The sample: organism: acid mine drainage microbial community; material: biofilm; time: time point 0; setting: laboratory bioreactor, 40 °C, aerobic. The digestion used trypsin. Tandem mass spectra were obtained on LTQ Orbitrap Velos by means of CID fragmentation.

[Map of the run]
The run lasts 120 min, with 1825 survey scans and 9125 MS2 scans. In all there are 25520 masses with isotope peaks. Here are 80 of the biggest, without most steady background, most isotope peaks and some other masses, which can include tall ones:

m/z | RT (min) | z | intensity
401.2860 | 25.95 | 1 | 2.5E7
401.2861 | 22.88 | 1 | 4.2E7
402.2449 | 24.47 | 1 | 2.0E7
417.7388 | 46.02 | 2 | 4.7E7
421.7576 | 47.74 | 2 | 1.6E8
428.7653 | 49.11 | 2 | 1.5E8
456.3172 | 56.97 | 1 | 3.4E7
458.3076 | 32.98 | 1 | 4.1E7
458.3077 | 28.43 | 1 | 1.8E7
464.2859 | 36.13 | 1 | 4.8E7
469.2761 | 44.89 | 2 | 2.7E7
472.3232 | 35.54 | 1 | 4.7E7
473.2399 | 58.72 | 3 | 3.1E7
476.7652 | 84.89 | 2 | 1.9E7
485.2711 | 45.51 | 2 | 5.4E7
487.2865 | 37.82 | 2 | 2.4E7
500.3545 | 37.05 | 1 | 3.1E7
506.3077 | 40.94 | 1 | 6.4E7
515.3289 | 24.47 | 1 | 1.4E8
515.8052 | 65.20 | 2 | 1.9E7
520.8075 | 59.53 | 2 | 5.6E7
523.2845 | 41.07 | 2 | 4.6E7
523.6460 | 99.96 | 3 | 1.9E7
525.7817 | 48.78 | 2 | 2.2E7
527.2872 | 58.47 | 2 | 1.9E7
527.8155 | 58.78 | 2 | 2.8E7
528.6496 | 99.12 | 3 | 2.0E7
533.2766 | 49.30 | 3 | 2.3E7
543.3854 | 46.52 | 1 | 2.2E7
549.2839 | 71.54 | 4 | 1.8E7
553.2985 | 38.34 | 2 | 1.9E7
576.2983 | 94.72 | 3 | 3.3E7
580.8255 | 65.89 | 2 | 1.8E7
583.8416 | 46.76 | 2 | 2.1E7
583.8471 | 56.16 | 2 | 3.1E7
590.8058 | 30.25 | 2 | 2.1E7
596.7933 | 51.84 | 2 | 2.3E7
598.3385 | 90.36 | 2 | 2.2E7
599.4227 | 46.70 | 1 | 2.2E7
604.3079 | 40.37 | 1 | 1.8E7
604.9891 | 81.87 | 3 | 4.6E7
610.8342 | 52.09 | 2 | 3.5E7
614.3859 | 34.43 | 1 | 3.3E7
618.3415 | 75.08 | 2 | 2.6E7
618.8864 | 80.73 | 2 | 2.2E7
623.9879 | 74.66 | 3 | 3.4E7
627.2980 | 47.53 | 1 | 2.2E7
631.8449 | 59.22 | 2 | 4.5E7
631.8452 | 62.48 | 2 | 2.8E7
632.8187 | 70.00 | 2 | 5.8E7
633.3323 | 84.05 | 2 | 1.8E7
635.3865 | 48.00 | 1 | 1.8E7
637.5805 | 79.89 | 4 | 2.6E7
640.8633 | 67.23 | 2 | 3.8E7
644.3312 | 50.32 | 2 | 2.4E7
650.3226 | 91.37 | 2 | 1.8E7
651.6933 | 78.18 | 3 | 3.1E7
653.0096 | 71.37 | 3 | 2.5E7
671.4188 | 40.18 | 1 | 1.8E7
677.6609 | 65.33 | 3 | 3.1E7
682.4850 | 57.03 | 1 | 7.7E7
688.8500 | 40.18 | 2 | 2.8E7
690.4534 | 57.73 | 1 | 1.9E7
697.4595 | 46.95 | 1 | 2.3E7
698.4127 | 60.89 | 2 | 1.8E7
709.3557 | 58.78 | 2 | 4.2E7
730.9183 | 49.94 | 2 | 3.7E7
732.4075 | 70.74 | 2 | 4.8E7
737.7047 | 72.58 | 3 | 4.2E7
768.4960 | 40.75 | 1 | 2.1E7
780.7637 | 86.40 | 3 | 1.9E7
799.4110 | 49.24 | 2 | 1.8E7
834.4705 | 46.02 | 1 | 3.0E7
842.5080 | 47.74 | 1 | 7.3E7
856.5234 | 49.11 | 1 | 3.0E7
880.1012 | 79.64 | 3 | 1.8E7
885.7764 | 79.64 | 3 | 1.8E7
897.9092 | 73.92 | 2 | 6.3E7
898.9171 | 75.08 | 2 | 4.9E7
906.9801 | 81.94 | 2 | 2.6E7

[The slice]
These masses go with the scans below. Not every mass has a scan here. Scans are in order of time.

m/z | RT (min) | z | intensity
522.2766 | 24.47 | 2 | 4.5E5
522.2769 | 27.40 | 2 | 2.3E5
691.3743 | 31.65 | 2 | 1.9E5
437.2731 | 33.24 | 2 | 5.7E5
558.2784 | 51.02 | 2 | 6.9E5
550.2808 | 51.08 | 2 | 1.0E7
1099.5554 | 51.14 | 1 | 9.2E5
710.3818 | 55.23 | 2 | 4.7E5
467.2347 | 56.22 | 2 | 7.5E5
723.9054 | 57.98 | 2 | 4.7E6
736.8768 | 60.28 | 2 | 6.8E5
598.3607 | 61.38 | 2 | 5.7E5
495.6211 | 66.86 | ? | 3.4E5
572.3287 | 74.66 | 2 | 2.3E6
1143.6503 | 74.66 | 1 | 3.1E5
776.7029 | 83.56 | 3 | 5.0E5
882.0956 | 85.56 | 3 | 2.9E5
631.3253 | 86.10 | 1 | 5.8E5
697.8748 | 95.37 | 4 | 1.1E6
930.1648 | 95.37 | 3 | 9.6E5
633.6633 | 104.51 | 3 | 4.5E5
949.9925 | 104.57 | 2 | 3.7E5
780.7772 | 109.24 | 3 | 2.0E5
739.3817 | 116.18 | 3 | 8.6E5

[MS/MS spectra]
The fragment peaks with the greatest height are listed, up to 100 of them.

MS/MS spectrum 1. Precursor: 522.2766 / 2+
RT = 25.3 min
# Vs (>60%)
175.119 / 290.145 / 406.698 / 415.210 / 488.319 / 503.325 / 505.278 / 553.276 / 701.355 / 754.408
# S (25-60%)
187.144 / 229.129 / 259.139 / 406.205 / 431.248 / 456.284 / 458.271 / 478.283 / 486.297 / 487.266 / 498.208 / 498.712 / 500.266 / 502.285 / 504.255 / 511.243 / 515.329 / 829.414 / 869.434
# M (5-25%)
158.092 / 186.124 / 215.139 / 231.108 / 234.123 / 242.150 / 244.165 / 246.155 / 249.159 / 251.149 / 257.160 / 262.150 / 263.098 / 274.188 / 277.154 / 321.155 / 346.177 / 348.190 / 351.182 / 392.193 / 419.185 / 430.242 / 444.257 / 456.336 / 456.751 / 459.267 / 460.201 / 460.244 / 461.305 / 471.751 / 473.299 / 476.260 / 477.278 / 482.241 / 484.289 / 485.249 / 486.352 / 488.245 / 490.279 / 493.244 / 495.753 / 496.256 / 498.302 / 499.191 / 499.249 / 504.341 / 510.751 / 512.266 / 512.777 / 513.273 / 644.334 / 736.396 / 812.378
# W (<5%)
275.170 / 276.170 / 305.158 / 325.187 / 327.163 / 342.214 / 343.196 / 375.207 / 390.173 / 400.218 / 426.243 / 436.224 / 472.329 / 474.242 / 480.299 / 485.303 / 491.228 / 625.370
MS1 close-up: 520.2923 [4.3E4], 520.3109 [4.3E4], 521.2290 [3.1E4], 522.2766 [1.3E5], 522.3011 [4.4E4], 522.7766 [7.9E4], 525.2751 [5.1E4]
Annotated peaks: 175.119 (y1 +R) | 290.145 (y2 +D) | 419.185 (y3 +E) | 644.334 (y5 +PK) | 701.355 (y6 +G) | 351.182 (y6++) | 829.414 (y7 +Q) | 415.210 (y7++) | 471.751 (y8++ +L) | 215.139 (b2 +TL) | 343.196 (b3 +Q) | 400.218 (b4 +G) | 625.370 (b6 +PK) | 754.408 (b7 +E) | 869.434 (b8 +D) | 158.092 (y1-NH3) | 406.205 (y7-H2O++) | 406.698 (y7-NH3++) | 325.187 (b3-H2O) | 736.396 (b7-H2O) | 187.144 (a2) | 513.273 (precursor-H2O++)
Matches:
1. TLQGPKEDR | confident, 99%

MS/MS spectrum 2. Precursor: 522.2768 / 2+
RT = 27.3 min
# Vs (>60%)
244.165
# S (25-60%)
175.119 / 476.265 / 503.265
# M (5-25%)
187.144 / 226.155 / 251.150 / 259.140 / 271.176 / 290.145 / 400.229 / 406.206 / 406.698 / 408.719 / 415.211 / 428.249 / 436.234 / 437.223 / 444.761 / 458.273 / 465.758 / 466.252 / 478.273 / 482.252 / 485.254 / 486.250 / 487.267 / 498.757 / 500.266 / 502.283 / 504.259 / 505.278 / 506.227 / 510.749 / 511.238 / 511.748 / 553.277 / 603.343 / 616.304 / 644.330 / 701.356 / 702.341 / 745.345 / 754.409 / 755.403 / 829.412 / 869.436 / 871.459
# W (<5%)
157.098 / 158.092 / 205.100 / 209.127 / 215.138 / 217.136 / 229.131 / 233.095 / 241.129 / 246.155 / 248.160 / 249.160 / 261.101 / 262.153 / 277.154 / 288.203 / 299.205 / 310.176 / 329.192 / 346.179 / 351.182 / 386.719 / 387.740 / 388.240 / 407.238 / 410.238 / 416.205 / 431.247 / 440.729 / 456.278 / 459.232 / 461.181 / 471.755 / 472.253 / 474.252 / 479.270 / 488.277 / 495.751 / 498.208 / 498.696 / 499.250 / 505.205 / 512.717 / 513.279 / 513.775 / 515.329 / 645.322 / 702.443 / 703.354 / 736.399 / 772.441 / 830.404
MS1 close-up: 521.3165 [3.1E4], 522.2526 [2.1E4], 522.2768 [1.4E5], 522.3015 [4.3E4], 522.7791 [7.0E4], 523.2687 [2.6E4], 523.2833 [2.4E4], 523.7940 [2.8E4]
The same precursor as scan 1, but 2 min later. Recurring here: scan 1's y1, y2, y5, y6, y6++, y7, y7++ and y8++.
Annotated peaks: 175.119 (y1 +R) | 290.145 (y2 +D) | 644.330 (y5 +PKE) | 701.356 (y6 +G) | 351.182 (y6++) | 829.412 (y7 +Q) | 415.211 (y7++) | 471.755 (y8++ +L) | 215.138 (b2 +TL) | 754.409 (b7) | 869.436 (b8 +D) | 158.092 (y1-NH3) | 406.206 (y7-H2O++) | 406.698 (y7-NH3++) | 736.399 (b7-H2O) | 187.144 (a2) | 472.253 (y8++ isotope)
Matches:
1. TLQGPKEDR | confident, 98%

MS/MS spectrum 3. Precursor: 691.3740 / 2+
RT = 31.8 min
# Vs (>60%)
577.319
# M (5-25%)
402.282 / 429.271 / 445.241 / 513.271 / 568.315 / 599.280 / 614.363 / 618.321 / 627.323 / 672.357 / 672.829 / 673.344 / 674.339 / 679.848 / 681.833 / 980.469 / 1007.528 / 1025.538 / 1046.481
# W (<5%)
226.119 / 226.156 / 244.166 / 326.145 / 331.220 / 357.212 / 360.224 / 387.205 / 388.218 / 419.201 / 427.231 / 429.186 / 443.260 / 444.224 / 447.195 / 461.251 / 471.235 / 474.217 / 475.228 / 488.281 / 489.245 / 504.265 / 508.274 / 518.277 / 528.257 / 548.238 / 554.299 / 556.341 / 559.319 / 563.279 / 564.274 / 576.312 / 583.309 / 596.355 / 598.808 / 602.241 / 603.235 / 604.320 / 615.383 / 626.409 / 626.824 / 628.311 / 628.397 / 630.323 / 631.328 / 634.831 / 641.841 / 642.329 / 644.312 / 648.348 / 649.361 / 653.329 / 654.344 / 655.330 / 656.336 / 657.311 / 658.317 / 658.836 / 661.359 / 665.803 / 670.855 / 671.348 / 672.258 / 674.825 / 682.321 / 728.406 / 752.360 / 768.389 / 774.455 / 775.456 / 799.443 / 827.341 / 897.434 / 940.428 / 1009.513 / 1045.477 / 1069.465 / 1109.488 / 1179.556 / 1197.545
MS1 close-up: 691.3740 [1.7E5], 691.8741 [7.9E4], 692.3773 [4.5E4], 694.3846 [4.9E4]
Annotated peaks: 402.282 (y3 +RVK) | 614.363 (y5 +PD) | 728.406 (y6 +N) | 799.443 (y7 +A) | 1025.538 (y9 +PE) | 513.271 (y9++) | 577.319 (y10++ +K) | 634.831 (y11++ +D) | 357.212 (b3 +IDK) | 583.309 (b5 +PE) | 654.344 (b6 +A) | 768.389 (b7 +N) | 980.469 (b9 +PD) | 618.321 (b11++ +RV) | 596.355 (y5-H2O) | 1007.528 (y9-H2O) | 504.265 (y9-H2O++) | 568.315 (y10-H2O++) | 226.156 (int KP)
Matches:
1. IDKPEANPDRVK | confident, 99%

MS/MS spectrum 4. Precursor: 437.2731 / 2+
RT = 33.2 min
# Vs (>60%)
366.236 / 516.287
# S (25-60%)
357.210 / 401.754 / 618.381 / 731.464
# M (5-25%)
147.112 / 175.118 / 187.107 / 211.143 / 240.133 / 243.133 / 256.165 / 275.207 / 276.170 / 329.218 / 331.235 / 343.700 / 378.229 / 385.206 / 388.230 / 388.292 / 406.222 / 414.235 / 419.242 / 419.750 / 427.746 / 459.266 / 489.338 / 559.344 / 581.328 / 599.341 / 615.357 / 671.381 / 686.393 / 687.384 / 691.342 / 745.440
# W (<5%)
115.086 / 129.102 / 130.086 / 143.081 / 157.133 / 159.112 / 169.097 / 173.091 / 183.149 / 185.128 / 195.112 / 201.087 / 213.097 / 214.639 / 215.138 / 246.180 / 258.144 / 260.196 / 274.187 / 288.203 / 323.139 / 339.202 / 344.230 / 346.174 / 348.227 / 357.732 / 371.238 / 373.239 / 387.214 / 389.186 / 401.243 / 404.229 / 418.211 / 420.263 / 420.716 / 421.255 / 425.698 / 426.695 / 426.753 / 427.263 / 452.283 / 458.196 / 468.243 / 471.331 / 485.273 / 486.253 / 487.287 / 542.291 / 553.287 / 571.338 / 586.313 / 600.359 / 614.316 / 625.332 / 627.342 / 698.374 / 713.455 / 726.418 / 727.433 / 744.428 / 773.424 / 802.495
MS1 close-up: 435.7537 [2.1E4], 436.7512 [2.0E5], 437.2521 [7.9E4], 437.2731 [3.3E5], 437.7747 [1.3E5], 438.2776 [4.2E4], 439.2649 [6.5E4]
Annotated peaks: no assignments
Matches: no peptide assigned

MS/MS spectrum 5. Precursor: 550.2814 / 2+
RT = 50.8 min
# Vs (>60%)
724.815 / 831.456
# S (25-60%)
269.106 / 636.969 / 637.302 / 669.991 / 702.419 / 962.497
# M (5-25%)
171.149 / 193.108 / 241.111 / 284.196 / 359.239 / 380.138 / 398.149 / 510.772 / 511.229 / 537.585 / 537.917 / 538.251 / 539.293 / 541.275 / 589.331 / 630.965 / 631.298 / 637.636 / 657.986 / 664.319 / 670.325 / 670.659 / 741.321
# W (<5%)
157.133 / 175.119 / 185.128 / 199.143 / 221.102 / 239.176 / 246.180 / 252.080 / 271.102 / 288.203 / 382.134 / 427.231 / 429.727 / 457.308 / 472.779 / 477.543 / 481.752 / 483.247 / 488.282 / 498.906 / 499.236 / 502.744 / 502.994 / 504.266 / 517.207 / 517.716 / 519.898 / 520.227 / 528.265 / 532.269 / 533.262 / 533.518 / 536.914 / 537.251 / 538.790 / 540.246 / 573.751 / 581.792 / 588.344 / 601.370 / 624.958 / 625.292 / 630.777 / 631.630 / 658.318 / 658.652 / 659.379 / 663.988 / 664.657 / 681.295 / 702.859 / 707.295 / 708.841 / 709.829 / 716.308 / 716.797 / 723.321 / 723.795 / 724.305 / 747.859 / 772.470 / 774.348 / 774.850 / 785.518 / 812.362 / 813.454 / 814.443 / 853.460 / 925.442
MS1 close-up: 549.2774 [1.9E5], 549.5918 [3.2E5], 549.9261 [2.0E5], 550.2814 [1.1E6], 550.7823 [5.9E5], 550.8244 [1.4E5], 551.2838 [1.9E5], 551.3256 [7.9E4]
Annotated peaks: 175.119 (y1 +R) | 288.203 (y2 +I) | 359.239 (y3 +A) | 488.282 (y4 +E) | 589.331 (y5 +T) | 702.419 (y6 +I) | 831.456 (y7 +E) | 962.497 (y8 +M) | 481.752 (y8++) | 269.106 (b2 +HM) | 398.149 (b3 +E) | 511.229 (b4 +I) | 741.321 (b6 +TE) | 812.362 (b7 +A) | 925.442 (b8 +I) | 380.138 (b3-H2O) | 241.111 (a2) | 541.275 (precursor-H2O++) | 157.133 (int AI-CO) | 185.128 (int AI)
Matches:
1. HMEITEAIR | confident, 99%

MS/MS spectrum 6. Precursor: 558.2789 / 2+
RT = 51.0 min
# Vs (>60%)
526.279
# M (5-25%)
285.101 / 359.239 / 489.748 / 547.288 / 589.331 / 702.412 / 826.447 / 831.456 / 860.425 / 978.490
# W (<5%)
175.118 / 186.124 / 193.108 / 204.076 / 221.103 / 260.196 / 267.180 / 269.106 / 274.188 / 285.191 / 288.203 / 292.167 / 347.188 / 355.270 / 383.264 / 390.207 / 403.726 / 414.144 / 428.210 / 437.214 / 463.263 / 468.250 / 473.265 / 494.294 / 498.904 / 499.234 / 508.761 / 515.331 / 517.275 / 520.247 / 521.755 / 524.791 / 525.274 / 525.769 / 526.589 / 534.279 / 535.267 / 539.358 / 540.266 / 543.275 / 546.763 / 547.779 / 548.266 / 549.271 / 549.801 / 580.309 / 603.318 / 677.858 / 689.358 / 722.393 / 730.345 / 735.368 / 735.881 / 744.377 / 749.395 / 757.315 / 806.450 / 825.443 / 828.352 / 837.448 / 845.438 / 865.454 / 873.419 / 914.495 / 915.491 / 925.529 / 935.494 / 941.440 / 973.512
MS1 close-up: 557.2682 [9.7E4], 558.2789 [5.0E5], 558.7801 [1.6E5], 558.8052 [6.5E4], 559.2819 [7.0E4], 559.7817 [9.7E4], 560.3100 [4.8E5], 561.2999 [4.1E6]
Compared with scan 5, this peptide measures about 16.00 Da heavier. The peaks in common include that scan's y1, y2, y3, y5, y6 and y7. Moved by the same mass: scan 5's b2 to 285.101, b3 to 414.144, b6 to 757.315, b7 to 828.352, b8 to 941.440.
Annotated peaks: 175.118 (y1 +R) | 288.203 (y2 +I) | 359.239 (y3 +A) | 589.331 (y5 +TE) | 702.412 (y6 +I) | 831.456 (y7 +E) | 978.490 (y8 +M[Oxidation]) | 489.748 (y8++) | 285.101 (b2 +HM[Oxidation]) | 414.144 (b3 +E) | 757.315 (b6 +ITE) | 828.352 (b7 +A) | 941.440 (b8 +I) | 914.495 (y8-CH4SO) | 221.103 (b2-CH4SO) | 526.279 (precursor-CH4SO++) | 549.271 (precursor-H2O++) | 915.491 (y8-CH4SO isotope)
Matches:
1. HM[Oxidation]EITEAIR | confident, 99%

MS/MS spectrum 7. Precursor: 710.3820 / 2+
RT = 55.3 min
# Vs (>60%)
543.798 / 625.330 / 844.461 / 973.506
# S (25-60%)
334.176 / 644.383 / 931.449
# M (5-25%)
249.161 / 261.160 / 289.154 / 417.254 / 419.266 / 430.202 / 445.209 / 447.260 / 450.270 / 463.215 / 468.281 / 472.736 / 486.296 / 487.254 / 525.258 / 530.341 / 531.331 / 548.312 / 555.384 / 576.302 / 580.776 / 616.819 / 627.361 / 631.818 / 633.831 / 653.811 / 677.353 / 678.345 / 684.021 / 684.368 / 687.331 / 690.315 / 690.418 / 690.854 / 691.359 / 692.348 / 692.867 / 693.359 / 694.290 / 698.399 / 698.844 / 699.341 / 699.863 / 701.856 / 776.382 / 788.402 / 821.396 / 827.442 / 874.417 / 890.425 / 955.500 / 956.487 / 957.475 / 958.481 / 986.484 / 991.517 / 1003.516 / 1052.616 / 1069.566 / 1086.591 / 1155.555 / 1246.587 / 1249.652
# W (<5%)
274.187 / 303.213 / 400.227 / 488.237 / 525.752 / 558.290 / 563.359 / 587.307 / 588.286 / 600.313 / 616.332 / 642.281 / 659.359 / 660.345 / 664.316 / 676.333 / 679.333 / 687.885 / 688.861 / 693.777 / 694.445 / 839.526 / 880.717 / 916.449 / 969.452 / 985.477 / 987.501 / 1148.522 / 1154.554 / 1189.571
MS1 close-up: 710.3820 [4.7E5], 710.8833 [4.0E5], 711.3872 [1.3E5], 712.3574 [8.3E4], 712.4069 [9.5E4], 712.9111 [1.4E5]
Annotated peaks: 303.213 (y2 +KR) | 417.254 (y3 +N) | 530.341 (y4 +I) | 644.383 (y5 +N) | 844.461 (y7 +EA) | 973.506 (y8 +E) | 487.254 (y8++) | 1086.591 (y9 +I) | 543.798 (y9++) | 1249.652 (y10 +Y) | 625.330 (y10++) | 334.176 (b3 +GLY) | 447.260 (b4 +I) | 576.302 (b5 +E) | 776.382 (b7 +EA) | 890.425 (b8 +N) | 1003.516 (b9 +I) | 400.227 (y3-NH3) | 627.361 (y5-NH3) | 698.399 (y6-NH3) | 827.442 (y7-NH3) | 955.500 (y8-H2O) | 956.487 (y8-NH3) | 1069.566 (y9-NH3) | 616.819 (y10-NH3++) | 558.290 (b5-H2O) | 687.331 (b6-H2O) | 986.484 (b9-NH3) | 419.266 (a4)
Matches:
1. GLYIEEANINKR | confident, 99%

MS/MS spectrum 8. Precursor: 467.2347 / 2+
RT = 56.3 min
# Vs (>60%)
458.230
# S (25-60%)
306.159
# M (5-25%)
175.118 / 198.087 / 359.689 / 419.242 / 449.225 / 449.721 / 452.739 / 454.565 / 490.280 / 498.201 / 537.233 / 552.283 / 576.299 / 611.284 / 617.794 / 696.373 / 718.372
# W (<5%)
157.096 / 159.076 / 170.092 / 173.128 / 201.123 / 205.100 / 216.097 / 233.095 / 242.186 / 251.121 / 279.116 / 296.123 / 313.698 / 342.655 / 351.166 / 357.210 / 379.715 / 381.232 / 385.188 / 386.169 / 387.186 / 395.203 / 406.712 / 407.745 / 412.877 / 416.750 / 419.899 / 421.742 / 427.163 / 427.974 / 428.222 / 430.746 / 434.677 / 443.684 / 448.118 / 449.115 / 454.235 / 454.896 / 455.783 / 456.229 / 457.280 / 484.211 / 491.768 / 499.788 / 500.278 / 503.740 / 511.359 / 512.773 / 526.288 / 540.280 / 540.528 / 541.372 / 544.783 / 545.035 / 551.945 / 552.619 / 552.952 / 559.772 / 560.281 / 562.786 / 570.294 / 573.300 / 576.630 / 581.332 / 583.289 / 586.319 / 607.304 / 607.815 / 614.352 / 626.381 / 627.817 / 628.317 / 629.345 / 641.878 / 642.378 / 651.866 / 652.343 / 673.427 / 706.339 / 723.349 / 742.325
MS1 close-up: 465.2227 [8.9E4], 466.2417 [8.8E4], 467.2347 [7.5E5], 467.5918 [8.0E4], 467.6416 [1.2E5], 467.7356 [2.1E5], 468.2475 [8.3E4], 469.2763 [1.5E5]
Annotated peaks: 175.118 (y1 +R) | 306.159 (y2 +M) | 419.242 (y3 +L) | 490.280 (y4 +A) | 718.372 (y6 +PM) | 359.689 (y6++) | 216.097 (b2 +QS) | 628.317 (b6) | 198.087 (b2-H2O) | 296.123 (b3-NH3) | 427.163 (b4-NH3) | 498.201 (b5-NH3) | 611.284 (b6-NH3) | 742.325 (b7-NH3) | 458.230 (precursor-H2O++)
Matches:
1. QSPMALMR | leaning, 65%
2. another sequence or form | doubtful, 35%

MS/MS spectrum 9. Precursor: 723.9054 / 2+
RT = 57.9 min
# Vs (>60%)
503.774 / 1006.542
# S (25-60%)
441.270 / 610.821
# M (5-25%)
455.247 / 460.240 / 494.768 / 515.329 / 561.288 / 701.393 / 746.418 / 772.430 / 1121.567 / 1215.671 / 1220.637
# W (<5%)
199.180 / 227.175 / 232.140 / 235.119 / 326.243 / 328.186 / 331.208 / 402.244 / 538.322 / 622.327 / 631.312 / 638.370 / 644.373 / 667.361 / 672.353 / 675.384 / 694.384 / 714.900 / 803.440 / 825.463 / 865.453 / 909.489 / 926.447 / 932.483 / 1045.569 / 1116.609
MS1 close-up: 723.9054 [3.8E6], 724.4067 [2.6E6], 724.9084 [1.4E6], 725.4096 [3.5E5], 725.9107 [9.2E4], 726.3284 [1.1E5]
Annotated peaks: 232.140 (y2 +GR) | 331.208 (y3 +V) | 402.244 (y4 +A) | 515.329 (y5 +I) | 644.373 (y6 +E) | 701.393 (y7 +G) | 772.430 (y8 +A) | 909.489 (y9 +H) | 455.247 (y9++) | 1006.542 (y10 +P) | 503.774 (y10++) | 1121.567 (y11 +D) | 561.288 (y11++) | 1220.637 (y12 +V) | 610.821 (y12++) | 667.361 (y13++ +I) | 227.175 (b2 +II) | 326.243 (b3 +V) | 441.270 (b4 +D) | 538.322 (b5 +P) | 675.384 (b6 +H) | 746.418 (b7 +A) | 803.440 (b8 +G) | 932.483 (b9 +E) | 1045.569 (b10 +I) | 1116.609 (b11 +A) | 1215.671 (b12 +V) | 494.768 (y10-H2O++) | 199.180 (a2) | 714.900 (precursor-H2O++) | 235.119 (int PH) | 328.186 (int IVD)
Matches:
1. IIVDPHAGEIAVGR | confident, 99%

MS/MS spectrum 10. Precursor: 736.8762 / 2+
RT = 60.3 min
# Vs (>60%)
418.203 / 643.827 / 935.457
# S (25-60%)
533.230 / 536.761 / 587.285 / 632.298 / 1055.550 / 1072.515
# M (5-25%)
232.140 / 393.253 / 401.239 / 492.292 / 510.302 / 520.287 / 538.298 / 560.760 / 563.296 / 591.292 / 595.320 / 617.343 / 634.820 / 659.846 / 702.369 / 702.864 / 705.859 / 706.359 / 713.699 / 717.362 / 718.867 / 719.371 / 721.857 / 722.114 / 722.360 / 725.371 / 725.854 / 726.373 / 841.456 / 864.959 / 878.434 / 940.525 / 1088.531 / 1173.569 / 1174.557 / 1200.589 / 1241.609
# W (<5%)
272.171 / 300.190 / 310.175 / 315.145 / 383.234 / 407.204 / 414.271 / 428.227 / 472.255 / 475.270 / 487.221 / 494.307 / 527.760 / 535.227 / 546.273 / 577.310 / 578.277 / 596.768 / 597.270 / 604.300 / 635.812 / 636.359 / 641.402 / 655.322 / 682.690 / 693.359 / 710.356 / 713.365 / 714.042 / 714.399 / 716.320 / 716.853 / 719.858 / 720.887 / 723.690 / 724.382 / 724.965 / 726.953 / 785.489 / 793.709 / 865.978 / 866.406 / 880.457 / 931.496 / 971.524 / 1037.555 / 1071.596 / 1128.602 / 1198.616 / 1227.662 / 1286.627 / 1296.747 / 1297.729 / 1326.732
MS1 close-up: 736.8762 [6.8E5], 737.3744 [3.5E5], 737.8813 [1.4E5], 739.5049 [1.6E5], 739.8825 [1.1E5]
Annotated peaks: 232.140 (y2 +GR) | 418.203 (y4 +GQ[Deamidated]) | 533.230 (y5 +D) | 632.298 (y6 +V) | 878.434 (y8 +FV) | 935.457 (y9 +G) | 1072.515 (y10 +H) | 536.761 (y10++) | 1173.569 (y11 +T) | 587.285 (y11++) | 643.827 (y12++ +L) | 693.359 (y13++ +V) | 300.190 (b3 +SVL) | 401.239 (b4 +T) | 538.298 (b5 +H) | 595.320 (b6 +G) | 841.456 (b8 +FV) | 940.525 (b9 +V) | 1055.550 (b10 +D) | 1241.609 (b12 +GQ[Deamidated]) | 527.760 (y10-H2O++) | 578.277 (y11-H2O++) | 634.820 (y12-H2O++) | 520.287 (b5-H2O) | 577.310 (b6-H2O) | 724.382 (b7-H2O) | 510.302 (a5)
Matches:
1. SVLTHGFVVDGQ[Deamidated]GR | confident, 98%

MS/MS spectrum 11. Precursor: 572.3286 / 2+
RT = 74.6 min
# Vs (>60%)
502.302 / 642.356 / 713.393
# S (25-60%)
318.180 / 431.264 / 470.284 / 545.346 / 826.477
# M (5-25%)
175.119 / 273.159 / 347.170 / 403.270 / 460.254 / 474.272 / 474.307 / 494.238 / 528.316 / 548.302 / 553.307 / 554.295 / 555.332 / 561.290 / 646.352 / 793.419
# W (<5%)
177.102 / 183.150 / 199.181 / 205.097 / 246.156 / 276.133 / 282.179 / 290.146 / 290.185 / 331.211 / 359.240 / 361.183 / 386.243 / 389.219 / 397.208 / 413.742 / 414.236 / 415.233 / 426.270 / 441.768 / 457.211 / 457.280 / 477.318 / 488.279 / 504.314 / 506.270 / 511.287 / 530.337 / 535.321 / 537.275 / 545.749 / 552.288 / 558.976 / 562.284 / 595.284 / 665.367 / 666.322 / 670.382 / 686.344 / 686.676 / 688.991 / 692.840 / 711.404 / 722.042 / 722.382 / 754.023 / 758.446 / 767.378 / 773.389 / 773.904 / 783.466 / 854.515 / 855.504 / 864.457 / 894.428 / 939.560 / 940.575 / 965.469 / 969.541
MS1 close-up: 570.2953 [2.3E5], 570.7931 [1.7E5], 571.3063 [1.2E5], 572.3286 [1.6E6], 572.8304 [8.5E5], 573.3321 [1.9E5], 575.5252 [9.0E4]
Annotated peaks: 175.119 (y1 +R) | 290.146 (y2 +D) | 361.183 (y3 +A) | 642.356 (y6 +API) | 713.393 (y7 +A) | 826.477 (y8 +L) | 413.742 (y8++) | 939.560 (y9 +I) | 470.284 (y9++) | 205.097 (b2 +GF) | 318.180 (b3 +I) | 431.264 (b4 +L) | 502.302 (b5 +A) | 854.515 (b9) | 969.541 (b10 +D) | 553.307 (y5-H2O) | 554.295 (y5-NH3) | 555.332 (b6-H2O) | 177.102 (a2) | 290.185 (a3) | 403.270 (a4) | 474.307 (a5) | 282.179 (int API) | 397.208 (int PIAD)
Matches:
1. GFILAAPIADR | confident, 99%

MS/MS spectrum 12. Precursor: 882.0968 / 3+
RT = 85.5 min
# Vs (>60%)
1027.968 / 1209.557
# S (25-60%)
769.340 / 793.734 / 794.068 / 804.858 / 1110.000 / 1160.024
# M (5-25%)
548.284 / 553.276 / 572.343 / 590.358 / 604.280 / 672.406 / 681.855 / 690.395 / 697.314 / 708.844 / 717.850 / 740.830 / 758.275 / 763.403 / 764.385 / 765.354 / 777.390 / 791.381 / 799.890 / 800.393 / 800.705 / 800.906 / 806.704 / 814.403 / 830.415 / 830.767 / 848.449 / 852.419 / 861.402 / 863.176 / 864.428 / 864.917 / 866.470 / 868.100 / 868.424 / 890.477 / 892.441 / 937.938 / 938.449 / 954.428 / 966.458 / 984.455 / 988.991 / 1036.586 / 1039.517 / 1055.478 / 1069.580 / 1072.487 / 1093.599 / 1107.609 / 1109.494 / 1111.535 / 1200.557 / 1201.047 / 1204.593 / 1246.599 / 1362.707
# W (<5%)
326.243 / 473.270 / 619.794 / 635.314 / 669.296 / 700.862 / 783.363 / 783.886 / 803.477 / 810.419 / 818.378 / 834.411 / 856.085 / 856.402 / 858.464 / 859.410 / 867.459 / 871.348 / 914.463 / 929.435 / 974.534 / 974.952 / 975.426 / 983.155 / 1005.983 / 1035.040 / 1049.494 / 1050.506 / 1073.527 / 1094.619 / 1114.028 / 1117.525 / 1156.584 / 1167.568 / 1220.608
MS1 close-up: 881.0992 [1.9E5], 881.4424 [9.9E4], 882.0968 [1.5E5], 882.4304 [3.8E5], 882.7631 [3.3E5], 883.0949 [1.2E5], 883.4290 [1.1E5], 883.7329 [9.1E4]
Annotated peaks: 548.284 (y4) | 635.314 (y5 +S) | 604.280 (y10++) | 697.314 (y12++ +GE) | 740.830 (y13++ +S) | 769.340 (y14++ +G) | 804.858 (y15++ +A) | 861.402 (y16++ +L) | 954.428 (y18++ +EG) | 1027.968 (y19++ +F) | 1109.494 (y20++ +Y) | 1160.024 (y21++ +T) | 1209.557 (y22++ +V) | 806.704 (y22+++) | 326.243 (b3 +LIV) | 590.358 (b5 +TY) | 866.470 (b7 +FE) | 1107.609 (b10 +GLA) | 1200.557 (y22-H2O++) | 1201.047 (y22-NH3++) | 572.343 (b5-H2O) | 848.449 (b7-H2O) | 1114.028 (b21-NH3++) | 1110.000 (y20++ isotope)
Matches:
1. LIVTYFEGLAGSGEGEKEESFPER | confident, 99%

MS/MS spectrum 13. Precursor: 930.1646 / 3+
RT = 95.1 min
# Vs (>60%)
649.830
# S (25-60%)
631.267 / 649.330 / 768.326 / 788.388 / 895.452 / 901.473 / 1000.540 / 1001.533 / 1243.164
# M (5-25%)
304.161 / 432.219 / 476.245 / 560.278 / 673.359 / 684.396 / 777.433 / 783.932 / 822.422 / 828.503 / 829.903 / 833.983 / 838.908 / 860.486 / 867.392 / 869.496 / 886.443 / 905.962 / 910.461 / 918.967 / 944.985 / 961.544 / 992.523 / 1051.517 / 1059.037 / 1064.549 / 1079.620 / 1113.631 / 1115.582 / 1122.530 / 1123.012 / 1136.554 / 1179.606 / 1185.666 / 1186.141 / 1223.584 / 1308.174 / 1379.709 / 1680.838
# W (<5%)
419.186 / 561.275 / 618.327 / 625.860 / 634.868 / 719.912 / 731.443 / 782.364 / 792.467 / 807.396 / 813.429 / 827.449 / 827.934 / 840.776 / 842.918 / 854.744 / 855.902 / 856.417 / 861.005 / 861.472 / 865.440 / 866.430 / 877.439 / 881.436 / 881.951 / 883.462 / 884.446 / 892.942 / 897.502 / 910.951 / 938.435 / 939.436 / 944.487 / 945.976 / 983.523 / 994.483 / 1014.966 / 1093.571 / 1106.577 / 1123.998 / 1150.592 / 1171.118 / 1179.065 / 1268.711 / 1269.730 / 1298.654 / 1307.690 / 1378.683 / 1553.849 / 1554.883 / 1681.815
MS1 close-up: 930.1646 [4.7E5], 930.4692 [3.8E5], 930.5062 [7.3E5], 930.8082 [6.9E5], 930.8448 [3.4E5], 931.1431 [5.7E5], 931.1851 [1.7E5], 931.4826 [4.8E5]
Annotated peaks: 304.161 (y2 +ER) | 419.186 (y3 +D) | 631.267 (y5 +PD) | 768.326 (y6 +H) | 867.392 (y7 +V) | 938.435 (y8 +A) | 1051.517 (y9 +L) | 618.327 (y11++ +LA) | 1059.037 (y19++) | 828.503 (b8) | 1268.711 (b12) | 634.868 (b12++) | 684.396 (b13++ +V) | 719.912 (b14++ +A) | 1553.849 (b15 +D) | 777.433 (b15++) | 833.983 (b16++ +L) | 869.496 (b17++ +A) | 961.544 (b19++ +LA) | 1079.620 (b21++ +VH) | 1185.666 (b23++ +PD) | 1243.164 (b24++ +D) | 1307.690 (b25++ +E) | 625.860 (b12-H2O++) | 860.486 (b17-H2O++)
Matches:
1. SLVVATTRPETIVADLALAVHPDDER | confident, 99%

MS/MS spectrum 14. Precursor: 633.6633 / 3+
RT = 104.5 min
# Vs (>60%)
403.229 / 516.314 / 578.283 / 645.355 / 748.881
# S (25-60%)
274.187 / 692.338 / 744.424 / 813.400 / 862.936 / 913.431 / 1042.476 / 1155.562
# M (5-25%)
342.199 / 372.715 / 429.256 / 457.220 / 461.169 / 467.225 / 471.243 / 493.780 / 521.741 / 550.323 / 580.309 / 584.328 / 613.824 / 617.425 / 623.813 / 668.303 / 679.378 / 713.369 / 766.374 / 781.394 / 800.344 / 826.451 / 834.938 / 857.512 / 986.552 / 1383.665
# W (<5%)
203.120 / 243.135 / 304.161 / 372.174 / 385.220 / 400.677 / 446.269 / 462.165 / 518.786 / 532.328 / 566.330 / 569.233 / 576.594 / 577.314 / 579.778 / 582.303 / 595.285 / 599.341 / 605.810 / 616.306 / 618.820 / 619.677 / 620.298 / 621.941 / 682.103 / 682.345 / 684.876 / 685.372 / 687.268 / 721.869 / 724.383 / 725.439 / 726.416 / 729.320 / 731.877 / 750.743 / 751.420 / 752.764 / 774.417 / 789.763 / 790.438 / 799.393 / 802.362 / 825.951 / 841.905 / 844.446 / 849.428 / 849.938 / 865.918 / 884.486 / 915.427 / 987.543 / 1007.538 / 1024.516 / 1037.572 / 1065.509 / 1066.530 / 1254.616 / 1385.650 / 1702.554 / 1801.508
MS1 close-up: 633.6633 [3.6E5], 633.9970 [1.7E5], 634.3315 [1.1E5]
Annotated peaks: 274.187 (y2 +VR) | 403.229 (y3 +E) | 516.314 (y4 +L) | 645.355 (y5 +E) | 744.424 (y6 +V) | 372.715 (y6++) | 857.512 (y7 +L) | 429.256 (y7++) | 986.552 (y8 +E) | 493.780 (y8++) | 550.323 (y9++ +L) | 834.938 (y14++) | 461.169 (b4) | 687.268 (b6 +PE) | 800.344 (b7 +L) | 913.431 (b8 +L) | 1042.476 (b9 +E) | 1155.562 (b10 +L) | 1254.616 (b11 +V) | 1383.665 (b12 +E) | 385.220 (y3-H2O) | 726.416 (y6-H2O) | 203.120 (a2) | 243.135 (int EL) | 342.199 (int ELV) | 372.174 (int ELE) | 471.243 (int ELVE)
Matches:
1. MVDDPELLELVELEVR | confident, 99%

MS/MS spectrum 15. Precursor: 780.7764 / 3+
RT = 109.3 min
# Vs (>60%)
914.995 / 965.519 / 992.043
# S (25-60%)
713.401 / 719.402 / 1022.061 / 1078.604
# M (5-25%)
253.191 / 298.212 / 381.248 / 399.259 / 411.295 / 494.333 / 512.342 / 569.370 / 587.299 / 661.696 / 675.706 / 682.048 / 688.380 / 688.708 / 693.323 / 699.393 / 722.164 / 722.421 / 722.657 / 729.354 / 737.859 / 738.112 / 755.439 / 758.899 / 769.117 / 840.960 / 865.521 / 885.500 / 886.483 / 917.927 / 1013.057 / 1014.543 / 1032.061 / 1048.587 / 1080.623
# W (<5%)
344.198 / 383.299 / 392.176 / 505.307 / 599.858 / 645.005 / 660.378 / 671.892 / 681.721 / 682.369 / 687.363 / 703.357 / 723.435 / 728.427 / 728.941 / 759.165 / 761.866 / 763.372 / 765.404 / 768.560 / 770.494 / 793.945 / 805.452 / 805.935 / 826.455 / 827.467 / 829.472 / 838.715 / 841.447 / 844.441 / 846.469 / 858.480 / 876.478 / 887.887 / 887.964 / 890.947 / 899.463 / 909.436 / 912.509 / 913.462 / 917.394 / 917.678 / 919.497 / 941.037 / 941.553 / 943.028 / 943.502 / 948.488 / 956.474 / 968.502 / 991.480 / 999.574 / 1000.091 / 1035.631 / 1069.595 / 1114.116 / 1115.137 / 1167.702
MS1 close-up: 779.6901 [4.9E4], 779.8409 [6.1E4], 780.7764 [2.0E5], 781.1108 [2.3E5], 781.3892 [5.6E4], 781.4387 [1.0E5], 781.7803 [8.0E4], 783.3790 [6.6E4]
Annotated peaks: 671.892 (y12++) | 728.427 (y13++ +I) | 793.945 (y14++ +M) | 886.483 (y16++ +GQ) | 914.995 (y17++ +G) | 965.519 (y18++ +T) | 1022.061 (y19++ +L) | 1078.604 (y20++ +I) | 719.402 (y20+++) | 1114.116 (y21++ +A) | 298.212 (b3 +IAI) | 411.295 (b4 +L) | 512.342 (b5 +T) | 569.370 (b6 +G) | 885.500 (b9 +GQM) | 1069.595 (b11 +IA) | 1013.057 (y19-H2O++) | 494.333 (b5-H2O) | 1032.061 (b20-H2O++) | 383.299 (a4) | 399.259 (int AILT)
Matches:
1. IAILTGGQMIAEDLGLKLENLK | fairly confident, 90%

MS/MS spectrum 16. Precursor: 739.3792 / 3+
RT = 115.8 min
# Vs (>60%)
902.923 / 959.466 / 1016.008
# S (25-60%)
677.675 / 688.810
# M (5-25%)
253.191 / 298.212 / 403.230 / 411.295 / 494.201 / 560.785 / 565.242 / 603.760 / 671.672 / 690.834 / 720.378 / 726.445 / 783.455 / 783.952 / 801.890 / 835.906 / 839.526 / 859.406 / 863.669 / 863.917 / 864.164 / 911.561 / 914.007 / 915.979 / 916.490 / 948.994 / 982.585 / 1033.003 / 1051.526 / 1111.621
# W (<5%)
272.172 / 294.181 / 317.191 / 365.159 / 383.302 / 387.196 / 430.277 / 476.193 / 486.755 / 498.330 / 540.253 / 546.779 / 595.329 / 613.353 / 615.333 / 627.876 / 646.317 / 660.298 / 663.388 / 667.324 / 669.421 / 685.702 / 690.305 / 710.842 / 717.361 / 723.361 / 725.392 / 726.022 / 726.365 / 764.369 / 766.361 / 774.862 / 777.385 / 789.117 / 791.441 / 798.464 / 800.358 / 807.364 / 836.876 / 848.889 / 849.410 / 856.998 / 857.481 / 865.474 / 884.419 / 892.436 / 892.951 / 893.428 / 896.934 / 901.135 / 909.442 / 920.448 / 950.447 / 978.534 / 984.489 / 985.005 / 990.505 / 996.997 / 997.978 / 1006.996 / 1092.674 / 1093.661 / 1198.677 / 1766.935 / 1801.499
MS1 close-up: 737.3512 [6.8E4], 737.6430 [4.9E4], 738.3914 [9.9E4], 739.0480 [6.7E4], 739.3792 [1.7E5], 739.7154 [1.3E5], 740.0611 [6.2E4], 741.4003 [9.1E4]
Annotated peaks: no assignments
Matches: unknown

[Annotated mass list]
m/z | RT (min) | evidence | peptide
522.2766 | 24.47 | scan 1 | TLQGPKEDR
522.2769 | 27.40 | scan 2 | TLQGPKEDR
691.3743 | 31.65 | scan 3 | IDKPEANPDRVK
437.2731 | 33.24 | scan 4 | unlabelled
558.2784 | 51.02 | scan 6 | HM[Oxidation]EITEAIR
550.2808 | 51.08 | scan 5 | HMEITEAIR
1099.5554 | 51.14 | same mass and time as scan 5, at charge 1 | HMEITEAIR
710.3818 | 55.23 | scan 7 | GLYIEEANINKR
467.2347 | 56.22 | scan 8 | QSPMALMR (uncertain)
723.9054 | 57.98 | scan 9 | IIVDPHAGEIAVGR
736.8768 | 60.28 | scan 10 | SVLTHGFVVDGQ[Deamidated]GR
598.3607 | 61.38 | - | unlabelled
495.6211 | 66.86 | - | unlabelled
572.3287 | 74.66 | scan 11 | GFILAAPIADR
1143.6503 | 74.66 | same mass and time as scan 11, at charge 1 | GFILAAPIADR
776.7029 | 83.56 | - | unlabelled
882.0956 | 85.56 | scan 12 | LIVTYFEGLAGSGEGEKEESFPER
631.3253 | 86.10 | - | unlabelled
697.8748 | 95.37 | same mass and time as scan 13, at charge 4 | SLVVATTRPETIVADLALAVHPDDER
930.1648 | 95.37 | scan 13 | SLVVATTRPETIVADLALAVHPDDER
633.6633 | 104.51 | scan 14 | MVDDPELLELVELEVR
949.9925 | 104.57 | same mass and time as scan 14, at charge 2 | MVDDPELLELVELEVR
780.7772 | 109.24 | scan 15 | IAILTGGQMIAEDLGLKLENLK
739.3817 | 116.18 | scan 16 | unlabelled